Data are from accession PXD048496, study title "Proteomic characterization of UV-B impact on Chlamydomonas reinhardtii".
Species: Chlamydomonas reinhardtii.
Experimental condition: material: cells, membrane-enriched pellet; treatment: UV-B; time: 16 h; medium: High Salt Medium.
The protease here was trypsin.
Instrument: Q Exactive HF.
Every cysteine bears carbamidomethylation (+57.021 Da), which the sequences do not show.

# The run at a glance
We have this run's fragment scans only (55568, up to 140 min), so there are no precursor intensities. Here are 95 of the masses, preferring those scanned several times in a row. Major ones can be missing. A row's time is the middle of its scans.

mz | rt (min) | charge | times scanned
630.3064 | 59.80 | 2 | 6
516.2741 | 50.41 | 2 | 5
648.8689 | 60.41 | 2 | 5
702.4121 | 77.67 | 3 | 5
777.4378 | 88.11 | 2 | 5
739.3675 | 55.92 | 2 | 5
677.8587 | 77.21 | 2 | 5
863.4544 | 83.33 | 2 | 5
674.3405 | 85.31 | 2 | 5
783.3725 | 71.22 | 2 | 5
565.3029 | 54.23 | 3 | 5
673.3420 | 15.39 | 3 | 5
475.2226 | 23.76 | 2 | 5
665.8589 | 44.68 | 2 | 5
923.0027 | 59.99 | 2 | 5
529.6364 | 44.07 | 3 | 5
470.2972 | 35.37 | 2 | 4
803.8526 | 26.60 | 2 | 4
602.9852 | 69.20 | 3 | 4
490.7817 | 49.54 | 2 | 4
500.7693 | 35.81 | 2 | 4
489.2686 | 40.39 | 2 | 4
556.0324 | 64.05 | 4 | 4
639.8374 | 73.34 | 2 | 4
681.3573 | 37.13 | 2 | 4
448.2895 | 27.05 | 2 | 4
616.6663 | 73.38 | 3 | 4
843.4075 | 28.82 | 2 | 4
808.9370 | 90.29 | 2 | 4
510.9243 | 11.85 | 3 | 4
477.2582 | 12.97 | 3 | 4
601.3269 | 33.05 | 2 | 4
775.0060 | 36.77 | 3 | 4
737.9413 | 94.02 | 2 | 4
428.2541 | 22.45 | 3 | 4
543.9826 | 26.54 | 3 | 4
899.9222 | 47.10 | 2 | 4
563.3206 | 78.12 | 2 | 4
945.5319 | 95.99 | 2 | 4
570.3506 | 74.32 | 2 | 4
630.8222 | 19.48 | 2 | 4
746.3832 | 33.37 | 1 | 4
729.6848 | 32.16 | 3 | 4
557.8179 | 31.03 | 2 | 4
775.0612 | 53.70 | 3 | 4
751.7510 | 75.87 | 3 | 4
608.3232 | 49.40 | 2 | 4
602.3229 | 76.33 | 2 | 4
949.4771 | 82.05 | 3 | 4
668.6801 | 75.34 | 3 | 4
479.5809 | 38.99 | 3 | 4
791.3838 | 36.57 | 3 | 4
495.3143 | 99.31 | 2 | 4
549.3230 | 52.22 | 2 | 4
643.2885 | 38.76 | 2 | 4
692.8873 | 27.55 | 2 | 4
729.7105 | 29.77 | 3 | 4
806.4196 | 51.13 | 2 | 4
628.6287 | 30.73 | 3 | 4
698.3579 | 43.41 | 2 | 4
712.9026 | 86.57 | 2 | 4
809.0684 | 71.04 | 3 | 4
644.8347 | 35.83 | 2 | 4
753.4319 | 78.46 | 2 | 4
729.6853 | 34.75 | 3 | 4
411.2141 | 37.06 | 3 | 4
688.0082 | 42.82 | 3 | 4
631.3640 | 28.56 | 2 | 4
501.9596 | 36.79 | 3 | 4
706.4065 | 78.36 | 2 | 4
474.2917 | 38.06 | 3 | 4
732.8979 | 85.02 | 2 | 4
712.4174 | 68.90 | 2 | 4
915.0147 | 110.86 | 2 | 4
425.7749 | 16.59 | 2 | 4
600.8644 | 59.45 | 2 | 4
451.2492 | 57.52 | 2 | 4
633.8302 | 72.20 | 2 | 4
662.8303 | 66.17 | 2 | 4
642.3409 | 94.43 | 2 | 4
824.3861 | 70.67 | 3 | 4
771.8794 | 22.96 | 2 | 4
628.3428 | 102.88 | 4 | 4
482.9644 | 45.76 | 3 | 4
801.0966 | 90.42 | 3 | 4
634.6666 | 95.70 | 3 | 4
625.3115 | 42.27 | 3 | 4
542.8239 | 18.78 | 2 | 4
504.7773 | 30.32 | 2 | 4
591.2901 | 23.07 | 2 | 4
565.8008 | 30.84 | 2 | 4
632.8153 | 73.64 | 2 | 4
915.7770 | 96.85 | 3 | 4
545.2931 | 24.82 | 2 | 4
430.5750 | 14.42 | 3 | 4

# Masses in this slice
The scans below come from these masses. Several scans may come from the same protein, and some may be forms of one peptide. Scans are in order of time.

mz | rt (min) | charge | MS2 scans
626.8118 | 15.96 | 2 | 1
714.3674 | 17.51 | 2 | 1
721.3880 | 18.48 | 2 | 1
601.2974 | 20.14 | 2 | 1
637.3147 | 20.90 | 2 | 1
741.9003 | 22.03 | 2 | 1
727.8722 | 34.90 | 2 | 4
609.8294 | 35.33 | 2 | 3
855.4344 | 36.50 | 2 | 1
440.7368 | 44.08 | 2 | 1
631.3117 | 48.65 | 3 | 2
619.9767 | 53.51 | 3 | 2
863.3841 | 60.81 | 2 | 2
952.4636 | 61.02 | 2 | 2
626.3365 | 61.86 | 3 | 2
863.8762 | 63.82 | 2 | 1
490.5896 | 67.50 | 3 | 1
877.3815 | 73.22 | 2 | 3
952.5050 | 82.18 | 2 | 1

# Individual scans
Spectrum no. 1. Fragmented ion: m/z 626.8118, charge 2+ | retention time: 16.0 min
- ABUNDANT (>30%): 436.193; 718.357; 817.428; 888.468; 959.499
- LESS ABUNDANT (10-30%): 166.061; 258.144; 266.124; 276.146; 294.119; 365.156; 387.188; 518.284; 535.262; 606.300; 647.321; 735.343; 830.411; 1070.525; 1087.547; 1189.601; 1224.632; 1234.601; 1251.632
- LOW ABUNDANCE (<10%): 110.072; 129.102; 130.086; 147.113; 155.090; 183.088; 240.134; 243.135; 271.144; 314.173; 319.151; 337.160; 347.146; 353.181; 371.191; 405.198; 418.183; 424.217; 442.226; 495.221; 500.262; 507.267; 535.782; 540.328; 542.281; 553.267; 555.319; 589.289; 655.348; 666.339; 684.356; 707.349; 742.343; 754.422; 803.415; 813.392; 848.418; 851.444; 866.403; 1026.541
Proposed sequence: (+27.99)-HQAAVAELEEK
Probability correct: 0.90
Protein: 60S ribosomal protein L13a (CHLRE_12g532550v5, A0A2K3D4X3)
Matched peaks: 959.50 [y9], 718.36 [y6], 888.47 [y8], 817.43 [y7], 436.19 [b4], 294.12 [b2], 365.16 [b3], 1070.53 [y10-NH3], 518.28 [y4], 735.34 [b7], 535.26 [b5], 647.32 [y5], 830.41 [b8-H2O], 387.19 [y3-H2O], 258.14 [y2-H2O], 166.06 [b1], 606.30 [b6], 266.12 [a2], 405.20 [y3], 129.10 [y1-H2O], 110.07 [Imm-H], 347.15 [b3-H2O], 848.42 [b8], 418.18 [b4-H2O], 147.11 [y1], 507.27 [a5], 371.19 [int AVAE], 707.35 [a7], 337.16 [a3], 130.09 [y1-NH3], 243.14 [int EL], 314.17 [int AEL]

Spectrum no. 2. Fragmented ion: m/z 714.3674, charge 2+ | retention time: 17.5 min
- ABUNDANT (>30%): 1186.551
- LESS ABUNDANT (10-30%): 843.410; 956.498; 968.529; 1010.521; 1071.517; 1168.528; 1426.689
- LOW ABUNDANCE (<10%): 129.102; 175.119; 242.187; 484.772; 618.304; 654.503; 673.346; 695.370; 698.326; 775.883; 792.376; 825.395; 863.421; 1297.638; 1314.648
Proposed sequence: LKN(+0.98)DIQPWQER
Probability correct: 0.99
Protein: Photosystem II CP43 reaction center protein (psbC, P10898)
Matched peaks: 1186.55 [y9], 1071.52 [y8], 956.50 [y7], 843.41 [y6], 1314.65 [y10], 825.40 [y6-H2O], 698.33 [y5-NH3], 695.37 [b6-H2O], 175.12 [y1], 618.30 [y4], 242.19 [b2]

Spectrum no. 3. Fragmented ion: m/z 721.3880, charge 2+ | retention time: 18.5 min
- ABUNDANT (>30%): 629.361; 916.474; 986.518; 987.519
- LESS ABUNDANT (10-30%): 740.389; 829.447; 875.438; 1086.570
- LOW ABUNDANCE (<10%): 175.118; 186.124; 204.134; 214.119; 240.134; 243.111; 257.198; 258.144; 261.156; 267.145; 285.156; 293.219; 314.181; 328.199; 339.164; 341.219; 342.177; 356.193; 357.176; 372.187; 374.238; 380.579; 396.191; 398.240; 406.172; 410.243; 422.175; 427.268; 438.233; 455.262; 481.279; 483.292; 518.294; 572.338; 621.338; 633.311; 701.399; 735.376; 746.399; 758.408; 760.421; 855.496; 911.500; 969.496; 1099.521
Proposed sequence: LGANVASAQ(+0.98)GPTGLGK
Probability correct: 0.98
Protein: Photosystem II CP43 reaction center protein (psbC, P10898)
Matched peaks: 987.52 [y11], 916.47 [y10], 629.36 [y7], 1086.57 [y12], 829.45 [y9], 740.39 [y8-H2O], 572.34 [y6], 758.41 [y8], 356.19 [b4], 969.50 [y11-H2O], 374.24 [y4], 342.18 [int GANV], 427.27 [a5], 438.23 [b5-NH3], 455.26 [b5], 243.11 [int GAN], 372.19 [int NVAS], 339.16 [b4-NH3], 285.16 [int ANV], 204.13 [y2], 186.12 [y2-H2O], 240.13 [int VAS-H2O], 328.20 [a4], 258.14 [int VAS], 214.12 [int NV]

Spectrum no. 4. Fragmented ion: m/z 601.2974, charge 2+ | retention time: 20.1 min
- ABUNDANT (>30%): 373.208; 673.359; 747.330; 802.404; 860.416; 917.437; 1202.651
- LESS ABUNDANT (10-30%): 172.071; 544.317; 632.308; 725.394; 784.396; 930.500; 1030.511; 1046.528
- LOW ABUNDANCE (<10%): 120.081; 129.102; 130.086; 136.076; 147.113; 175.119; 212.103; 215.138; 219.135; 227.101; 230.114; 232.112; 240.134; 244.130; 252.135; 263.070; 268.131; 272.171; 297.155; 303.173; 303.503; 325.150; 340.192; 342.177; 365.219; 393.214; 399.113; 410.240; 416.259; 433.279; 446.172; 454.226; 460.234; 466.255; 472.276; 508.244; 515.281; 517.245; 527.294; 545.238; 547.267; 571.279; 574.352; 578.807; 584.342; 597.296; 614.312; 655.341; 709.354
Proposed sequence: GNLGLDCVPEK
Probability correct: 0.99
Protein: Pyruvate kinase (CHLRE_06g280950v5, A0A2K3DPM5)
Matched peaks: 917.44 [y8], 373.21 [y3], 747.33 [y6], 860.42 [y7], 172.07 [b2], 632.31 [y5], 129.10 [y1-H2O], 325.15 [b4-NH3], 227.10 [int PE], 472.28 [y4], 147.11 [y1], 446.17 [int GLDC], 342.18 [b4], 268.13 [b3-NH3], 130.09 [y1-NH3]

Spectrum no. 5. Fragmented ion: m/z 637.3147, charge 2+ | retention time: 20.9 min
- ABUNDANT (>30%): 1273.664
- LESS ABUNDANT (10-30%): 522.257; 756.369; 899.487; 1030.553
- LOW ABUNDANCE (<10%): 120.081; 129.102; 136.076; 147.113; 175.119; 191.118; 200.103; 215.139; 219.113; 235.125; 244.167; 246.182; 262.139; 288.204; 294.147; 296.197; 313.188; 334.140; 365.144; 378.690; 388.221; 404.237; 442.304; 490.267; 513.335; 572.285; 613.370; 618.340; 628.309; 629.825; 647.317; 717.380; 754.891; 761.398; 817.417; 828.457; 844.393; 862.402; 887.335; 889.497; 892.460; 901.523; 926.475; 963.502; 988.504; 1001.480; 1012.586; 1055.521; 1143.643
Proposed sequence: AFEGIPHPYDK
Probability correct: 0.99
Protein: 60S ribosomal protein L13a (CHLRE_12g532550v5, A0A2K3D4X3)
Matched peaks: 522.26 [y4], 756.37 [y6], 926.48 [y8], 1055.52 [y9], 628.31 [p-H2O^2], 191.12 [a2], 129.10 [y1-H2O], 219.11 [b2], 136.08 [Imm-Y], 120.08 [Imm-F], 262.14 [y2], 378.69 [y6^2], 147.11 [y1], 334.14 [int FEG]

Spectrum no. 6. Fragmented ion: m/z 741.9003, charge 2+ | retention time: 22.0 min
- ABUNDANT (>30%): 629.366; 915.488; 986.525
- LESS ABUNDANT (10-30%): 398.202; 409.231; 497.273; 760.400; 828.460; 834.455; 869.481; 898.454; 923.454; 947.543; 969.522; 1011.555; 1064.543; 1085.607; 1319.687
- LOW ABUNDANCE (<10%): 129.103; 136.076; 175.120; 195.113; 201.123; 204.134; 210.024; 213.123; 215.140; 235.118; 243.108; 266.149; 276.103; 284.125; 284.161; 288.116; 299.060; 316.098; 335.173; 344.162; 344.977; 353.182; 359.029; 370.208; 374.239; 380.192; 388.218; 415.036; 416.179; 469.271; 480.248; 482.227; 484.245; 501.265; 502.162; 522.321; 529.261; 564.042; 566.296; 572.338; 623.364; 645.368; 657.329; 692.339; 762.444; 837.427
Against scan 3, the neutral mass is about 41.02 Da heavier. Shared peaks include that scan's y2, y4, y6 and y7.
Proposed sequence: (+42.01)-LGANVASAQGPTGLGK
Probability correct: 0.75
Protein: Photosystem II CP43 reaction center protein (psbC, P10898), if the peptide is right
Matched peaks: 986.53 [y11], 915.49 [y10], 629.37 [y7], 1085.61 [y12], 398.20 [b4], 898.45 [y10-NH3], 497.27 [b5], 828.46 [y9], 572.34 [y6], 284.16 [b3], 480.25 [b5-NH3], 195.11 [b2-H2O], 374.24 [y4], 213.12 [b2], 370.21 [y8-H2O^2], 243.11 [int GAN], 380.19 [b4-H2O], 266.15 [b3-H2O], 129.10 [y1-H2O], 204.13 [y2]

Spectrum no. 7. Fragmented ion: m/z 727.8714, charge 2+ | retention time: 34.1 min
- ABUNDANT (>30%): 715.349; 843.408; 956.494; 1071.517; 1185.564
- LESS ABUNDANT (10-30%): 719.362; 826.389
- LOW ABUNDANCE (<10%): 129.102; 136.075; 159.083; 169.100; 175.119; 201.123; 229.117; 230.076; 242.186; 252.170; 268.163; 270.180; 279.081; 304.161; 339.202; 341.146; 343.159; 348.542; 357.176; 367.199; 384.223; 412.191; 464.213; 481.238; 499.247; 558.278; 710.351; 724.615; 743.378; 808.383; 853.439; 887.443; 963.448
Against scan 2, the neutral mass is about 27.01 Da heavier. Recurring here: scan 2's y1, y6, y7 and y8.
Proposed sequence: (+27.99)-LKNDIQPWQER
Probability correct: 0.80
Next best: LK(+27.99)NDIQPWQER, probability 0.05
Localization is not certain.
Protein: Photosystem II CP43 reaction center protein (psbC, P10898)
Matched peaks for the leading candidate: 715.35 [y5], 1185.56 [y9], 843.41 [y6], 1071.52 [y8], 956.49 [y7], 826.39 [y6-NH3], 719.36 [p-NH3^2], 499.25 [b4], 481.24 [b4-H2O], 175.12 [y1], 252.17 [b2-H2O], 367.20 [b3-NH3], 384.22 [b3], 343.16 [int NDI], 304.16 [y2], 230.08 [int ND], 339.20 [int IQP], 201.12 [int DI-CO], 357.18 [int DIQ], 270.18 [b2], 229.12 [int DI], 242.19 [a2]

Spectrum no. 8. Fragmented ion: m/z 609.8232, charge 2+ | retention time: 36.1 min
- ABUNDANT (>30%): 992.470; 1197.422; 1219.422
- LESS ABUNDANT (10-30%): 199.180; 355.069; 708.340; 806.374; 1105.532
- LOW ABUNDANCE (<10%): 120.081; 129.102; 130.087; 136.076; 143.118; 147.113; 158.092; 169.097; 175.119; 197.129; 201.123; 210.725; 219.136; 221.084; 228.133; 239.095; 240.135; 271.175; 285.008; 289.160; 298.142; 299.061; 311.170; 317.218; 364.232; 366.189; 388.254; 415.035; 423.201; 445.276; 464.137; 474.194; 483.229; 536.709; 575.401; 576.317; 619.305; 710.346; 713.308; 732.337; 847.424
Proposed sequence: IISVDDMGAGIK
Probability correct: 0.99
Protein: Pyruvate kinase (CHLRE_06g280950v5, A0A2K3DPM5)
Matched peaks: 992.47 [y10], 199.18 [a2], 806.37 [y8], 576.32 [y6], 317.22 [y3], 445.28 [y5], 388.25 [y4], 129.10 [y1-H2O], 147.11 [y1], 130.09 [y1-NH3]

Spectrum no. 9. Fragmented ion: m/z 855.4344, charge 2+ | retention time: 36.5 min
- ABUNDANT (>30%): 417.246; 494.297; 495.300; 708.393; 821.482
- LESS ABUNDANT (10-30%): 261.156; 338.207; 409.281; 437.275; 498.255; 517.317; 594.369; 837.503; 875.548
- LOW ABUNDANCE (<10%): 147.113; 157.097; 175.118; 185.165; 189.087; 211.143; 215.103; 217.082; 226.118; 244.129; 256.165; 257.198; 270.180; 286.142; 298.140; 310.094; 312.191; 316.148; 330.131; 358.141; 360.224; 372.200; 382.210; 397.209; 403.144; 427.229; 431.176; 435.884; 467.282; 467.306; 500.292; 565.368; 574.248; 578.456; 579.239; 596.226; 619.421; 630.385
Proposed sequence: TDVDASSNVLPITYSK
Probability correct: 0.99
Protein: Pyruvate kinase (CHLRE_06g280950v5, A0A2K3DPM5)
Matched peaks: 708.39 [y6], 821.48 [y7], 498.26 [y4], 217.08 [b2], 397.21 [y3], 431.18 [b4], 330.13 [int DVD], 298.14 [b3-H2O], 312.19 [int PIT], 286.14 [int VDA], 316.15 [b3], 147.11 [y1], 189.09 [a2]

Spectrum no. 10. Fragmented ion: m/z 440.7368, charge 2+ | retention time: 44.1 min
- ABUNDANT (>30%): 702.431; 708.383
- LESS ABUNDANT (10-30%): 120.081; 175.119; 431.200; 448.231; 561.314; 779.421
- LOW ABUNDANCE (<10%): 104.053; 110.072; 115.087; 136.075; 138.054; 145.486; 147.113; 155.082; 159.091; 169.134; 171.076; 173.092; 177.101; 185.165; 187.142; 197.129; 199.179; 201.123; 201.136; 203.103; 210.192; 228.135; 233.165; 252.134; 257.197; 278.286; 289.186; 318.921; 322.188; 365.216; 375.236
Proposed sequence: TAFLSWR
Probability correct: 0.99
Protein: CP-type G domain-containing protein (CHLRE_16g680944v5, A0A2K3CU15)
Matched peaks: 708.38 [y5], 561.31 [y4], 448.23 [y3], 779.42 [y6], 120.08 [Imm-F], 175.12 [y1], 431.20 [y3-NH3], 173.09 [b2], 201.12 [int LS], 159.09 [Imm-W], 155.08 [b2-H2O]

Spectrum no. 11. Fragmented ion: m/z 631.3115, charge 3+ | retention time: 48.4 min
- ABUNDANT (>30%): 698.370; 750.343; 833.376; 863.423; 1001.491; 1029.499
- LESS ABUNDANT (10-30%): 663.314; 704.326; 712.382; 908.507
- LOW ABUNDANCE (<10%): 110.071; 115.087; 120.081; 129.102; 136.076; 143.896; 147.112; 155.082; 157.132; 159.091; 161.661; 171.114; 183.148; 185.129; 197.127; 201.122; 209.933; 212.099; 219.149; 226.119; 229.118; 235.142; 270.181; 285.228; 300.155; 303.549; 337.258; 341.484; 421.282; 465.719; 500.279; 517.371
Proposed sequence: GIDRFDEPVLSM(+31.99)RPLD
Probability correct: 0.90
Protein: Photosystem II CP43 reaction center protein (psbC, P10898)
Matched peaks: 863.42 [y7], 750.34 [y6], 1029.50 [b9], 833.38 [b7], 704.33 [b6], 663.31 [y5], 500.28 [y4], 465.72 [b8^2], 120.08 [Imm-F], 229.12 [y2-H2O], 201.12 [int LS], 197.13 [int PV], 171.11 [b2]

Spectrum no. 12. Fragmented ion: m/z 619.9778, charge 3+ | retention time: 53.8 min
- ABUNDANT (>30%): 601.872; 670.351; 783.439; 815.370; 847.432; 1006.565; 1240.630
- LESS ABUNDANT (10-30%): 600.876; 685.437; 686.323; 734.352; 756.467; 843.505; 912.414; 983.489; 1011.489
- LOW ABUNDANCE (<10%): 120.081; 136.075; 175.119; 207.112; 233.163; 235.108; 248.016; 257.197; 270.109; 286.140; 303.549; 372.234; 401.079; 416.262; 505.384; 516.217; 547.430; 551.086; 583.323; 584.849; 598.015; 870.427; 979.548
Proposed sequence: GIDRFD(-18.01)EPVLSM(+15.99)RPLD
Probability correct: 0.35
Protein: Photosystem II CP43 reaction center protein (psbC, P10898), if the peptide is right
Matched peaks: 815.37 [b7], 783.44 [y7-CH4SO], 847.43 [y7], 670.35 [y6-CH4SO], 1011.49 [b9], 734.35 [y6], 686.32 [b6], 983.49 [a9], 912.41 [b8], 516.22 [int DRFD(-18.01)], 583.32 [y5-CH4SO], 120.08 [Imm-F], 286.14 [b3]

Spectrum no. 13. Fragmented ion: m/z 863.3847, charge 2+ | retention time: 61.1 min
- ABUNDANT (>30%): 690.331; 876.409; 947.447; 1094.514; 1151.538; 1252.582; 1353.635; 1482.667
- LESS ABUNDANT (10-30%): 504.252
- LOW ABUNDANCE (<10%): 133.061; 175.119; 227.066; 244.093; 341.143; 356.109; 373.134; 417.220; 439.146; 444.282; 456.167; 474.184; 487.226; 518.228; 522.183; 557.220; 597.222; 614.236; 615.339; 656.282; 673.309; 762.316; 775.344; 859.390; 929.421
Proposed sequence: DQETTGFAWWSGNAR
Probability correct: 0.99
Protein: Photosystem II CP43 reaction center protein (psbC, P10898)
Matched peaks: 1151.54 [y10], 1252.58 [y11], 1353.64 [y12], 947.45 [y8], 876.41 [y7], 1482.67 [y13], 690.33 [y6], 1094.51 [y9], 504.25 [y5], 244.09 [b2], 373.13 [b3], 859.39 [y7-NH3], 417.22 [y4], 456.17 [b4-H2O], 673.31 [y6-NH3], 614.24 [b6-H2O], 487.23 [y5-NH3], 356.11 [b3-NH3], 227.07 [b2-NH3], 557.22 [b5-H2O], 175.12 [y1], 474.18 [b4]

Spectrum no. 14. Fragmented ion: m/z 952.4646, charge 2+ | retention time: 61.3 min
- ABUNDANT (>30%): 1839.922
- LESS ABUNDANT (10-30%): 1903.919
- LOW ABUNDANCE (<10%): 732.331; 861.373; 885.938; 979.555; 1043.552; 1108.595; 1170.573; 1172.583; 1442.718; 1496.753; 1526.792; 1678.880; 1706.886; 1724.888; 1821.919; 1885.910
Proposed sequence: (+27.99)-GIDRFDEPVLSM(+15.99)RPLD
Probability correct: 0.35
Protein: Photosystem II CP43 reaction center protein (psbC, P10898), if the peptide is right
Matched peaks: 1903.92 [p], 732.33 [b6], 979.56 [y9-CH4SO], 1108.60 [y10-CH4SO], 1526.79 [y13-CH4SO], 1496.75 [b13-CH4SO], 1170.57 [b10], 861.37 [b7], 1706.89 [b15-CH4SO], 1043.55 [y9], 1172.58 [y10], 885.94 [b15^2]

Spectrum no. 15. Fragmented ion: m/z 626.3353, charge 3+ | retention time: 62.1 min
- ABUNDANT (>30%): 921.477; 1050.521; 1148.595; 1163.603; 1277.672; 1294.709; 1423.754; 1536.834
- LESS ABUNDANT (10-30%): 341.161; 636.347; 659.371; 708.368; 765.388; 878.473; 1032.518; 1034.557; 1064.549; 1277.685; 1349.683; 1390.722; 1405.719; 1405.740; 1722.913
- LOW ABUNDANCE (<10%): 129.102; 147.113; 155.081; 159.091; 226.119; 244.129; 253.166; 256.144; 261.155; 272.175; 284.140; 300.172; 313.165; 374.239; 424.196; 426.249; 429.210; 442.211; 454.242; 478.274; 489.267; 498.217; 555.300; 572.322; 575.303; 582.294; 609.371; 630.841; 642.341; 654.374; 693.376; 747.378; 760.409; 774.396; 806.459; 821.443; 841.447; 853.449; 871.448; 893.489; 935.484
Proposed sequence: GPWLEPLRGPN(+0.98)GLDLNK
Probability correct: 0.99
Protein: Photosystem II CP43 reaction center protein (psbC, P10898)
Matched peaks: 1294.71 [y12], 1536.83 [y14], 1423.75 [y13], 1722.91 [y15], 659.37 [y6], 636.35 [int PLRGPN(+0.98)], 341.16 [b3], 1405.74 [y13-H2O], 1277.69 [y12-NH3], 261.16 [y2], 159.09 [Imm-W], 155.08 [b2], 374.24 [y3], 489.27 [y4], 313.17 [a3], 129.10 [y1-H2O], 272.18 [int WL-CO], 871.45 [y8], 284.14 [int PW], 426.25 [a4], 454.24 [b4], 244.13 [y2-NH3], 774.40 [y7], 760.41 [y14-NH3^2], 256.14 [int PW-CO], 147.11 [y1], 300.17 [int WL], 642.34 [y6-NH3], 429.21 [int WLE], 498.22 [int PN(+0.98)GLD]

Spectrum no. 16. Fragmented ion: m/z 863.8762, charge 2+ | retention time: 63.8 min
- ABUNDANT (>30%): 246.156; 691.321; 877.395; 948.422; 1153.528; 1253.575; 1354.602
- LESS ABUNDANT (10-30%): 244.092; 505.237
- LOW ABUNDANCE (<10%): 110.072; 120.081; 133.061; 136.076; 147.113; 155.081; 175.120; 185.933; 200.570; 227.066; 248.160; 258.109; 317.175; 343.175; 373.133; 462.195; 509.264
Compared with scan 13, the neutral mass is about 0.98 Da heavier. Recurring here: that scan's b2, b3 and y1. Moved by the same mass: scan 13's y5 to 505.24, y6 to 691.32, y7 to 877.40, y8 to 948.42, y11 to 1253.58.
Proposed sequence: DQETTGFAWWSGN(+0.98)AR
Probability correct: 0.99
Protein: Photosystem II CP43 reaction center protein (psbC, P10898)
Matched peaks: 1354.60 [y12], 877.40 [y7], 1253.58 [y11], 246.16 [y2], 691.32 [y6], 948.42 [y8], 505.24 [y5], 244.09 [b2], 373.13 [b3], 227.07 [b2-NH3], 175.12 [y1], 258.11 [int QE], 343.18 [y3-H2O], 120.08 [Imm-F]

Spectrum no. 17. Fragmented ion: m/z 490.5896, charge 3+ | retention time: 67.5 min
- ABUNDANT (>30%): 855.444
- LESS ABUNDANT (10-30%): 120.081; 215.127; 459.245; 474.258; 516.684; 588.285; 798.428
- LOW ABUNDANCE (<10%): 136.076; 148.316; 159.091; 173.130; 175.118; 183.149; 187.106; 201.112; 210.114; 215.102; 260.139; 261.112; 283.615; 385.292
Proposed sequence: VDLTWGPLEFHR
Probability correct: 0.99
Protein: Pyruvate kinase (CHLRE_06g280950v5, A0A2K3DPM5)
Matched peaks: 855.44 [y7], 798.43 [y6], 588.29 [y4], 459.25 [y3], 120.08 [Imm-F], 159.09 [Imm-W], 175.12 [y1], 215.10 [b2], 187.11 [a2]

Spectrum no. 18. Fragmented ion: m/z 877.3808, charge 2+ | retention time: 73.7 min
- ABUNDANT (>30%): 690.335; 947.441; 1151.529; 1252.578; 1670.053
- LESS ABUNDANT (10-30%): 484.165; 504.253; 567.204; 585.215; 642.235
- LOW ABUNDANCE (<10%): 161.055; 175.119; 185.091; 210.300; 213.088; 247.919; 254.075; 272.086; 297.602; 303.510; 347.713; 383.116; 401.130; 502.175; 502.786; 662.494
Against scan 13, the neutral mass is about 27.99 Da heavier. Recurring here: scan 13's y1, y5, y6, y8, y10 and y11. Shifted by that mass: scan 13's b2 to 272.09, b3 to 401.13, b4 to 502.18.
Proposed sequence: (+27.99)-DQETTGFAWWSGNAR
Probability correct: 0.85
Protein: Photosystem II CP43 reaction center protein (psbC, P10898)
Matched peaks: 1151.53 [y10], 947.44 [y8], 690.34 [y6], 1252.58 [y11], 642.24 [b6-H2O], 585.22 [b5-H2O], 504.25 [y5], 484.17 [b4-H2O], 401.13 [b3], 502.18 [b4], 272.09 [b2], 383.12 [b3-H2O], 175.12 [y1], 254.08 [b2-H2O]

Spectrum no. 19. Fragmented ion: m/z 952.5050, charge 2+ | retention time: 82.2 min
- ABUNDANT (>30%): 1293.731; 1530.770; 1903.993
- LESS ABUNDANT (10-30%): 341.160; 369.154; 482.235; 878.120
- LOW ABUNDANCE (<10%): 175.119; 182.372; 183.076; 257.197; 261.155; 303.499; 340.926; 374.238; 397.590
Proposed sequence: (+27.99)-GPWLEPLRGPNGLDLNK
Probability correct: 0.40
Protein: Photosystem II CP43 reaction center protein (psbC, P10898), if the peptide is right
Matched peaks: 1530.77 [b14], 1293.73 [y12], 1903.99 [p], 369.15 [b3], 341.16 [a3], 482.24 [b4], 374.24 [y3], 261.16 [y2], 183.08 [b2]

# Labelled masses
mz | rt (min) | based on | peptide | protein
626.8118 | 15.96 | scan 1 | (+27.99)-HQAAVAELEEK | 60S ribosomal protein L13a (A0A2K3D4X3)
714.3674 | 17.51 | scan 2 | LKN(+0.98)DIQPWQER | psbC
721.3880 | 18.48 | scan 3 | LGANVASAQ(+0.98)GPTGLGK | psbC
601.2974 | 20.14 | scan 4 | GNLGLDCVPEK | Pyruvate kinase (A0A2K3DPM5)
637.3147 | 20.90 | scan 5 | AFEGIPHPYDK | 60S ribosomal protein L13a (A0A2K3D4X3)
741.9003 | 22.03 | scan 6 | (+42.01)-LGANVASAQGPTGLGK (uncertain) | psbC, if the peptide is right
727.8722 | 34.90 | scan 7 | (+27.99)-LKNDIQPWQER (site uncertain) | psbC
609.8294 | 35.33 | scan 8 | IISVDDMGAGIK | Pyruvate kinase (A0A2K3DPM5)
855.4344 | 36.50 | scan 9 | TDVDASSNVLPITYSK | Pyruvate kinase (A0A2K3DPM5)
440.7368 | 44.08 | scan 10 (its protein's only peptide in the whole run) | TAFLSWR | CP-type G domain-containing protein (A0A2K3CU15) (rests on one peptide)
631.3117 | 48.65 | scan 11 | GIDRFDEPVLSM(+31.99)RPLD | psbC
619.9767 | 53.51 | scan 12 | GIDRFD(-18.01)EPVLSM(+15.99)RPLD (only a guess) | psbC, if the peptide is right
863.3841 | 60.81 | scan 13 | DQETTGFAWWSGNAR | psbC
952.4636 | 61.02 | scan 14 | (+27.99)-GIDRFDEPVLSM(+15.99)RPLD (only a guess) | psbC, if the peptide is right
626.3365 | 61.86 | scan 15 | GPWLEPLRGPN(+0.98)GLDLNK | psbC
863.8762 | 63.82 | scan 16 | DQETTGFAWWSGN(+0.98)AR | psbC
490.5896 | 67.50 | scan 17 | VDLTWGPLEFHR | Pyruvate kinase (A0A2K3DPM5)
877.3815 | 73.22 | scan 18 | (+27.99)-DQETTGFAWWSGNAR | psbC
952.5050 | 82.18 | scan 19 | (+27.99)-GPWLEPLRGPNGLDLNK (only a guess) | psbC, if the peptide is right

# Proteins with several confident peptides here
- Scans 1 and 5: 2 peptides of 60S ribosomal protein L13a (CHLRE_12g532550v5, A0A2K3D4X3). These scans cover residues 90-100 and 135-145 of its 173 residues.
- Scans 2, 3, 7, 11, 13, 15, 16 and 18: 5 peptides of Photosystem II CP43 reaction center protein (psbC, P10898). These scans cover residues 15-29, 312-327, 351-378 and 446-461 of its 461 residues. Scans 6, 12, 14 and 19 may belong here too.
- Scans 4, 8, 9 and 17: 4 peptides of Pyruvate kinase (CHLRE_06g280950v5, A0A2K3DPM5). These scans cover residues 57-68, 130-145, 295-305 and 643-654 of its 732 residues.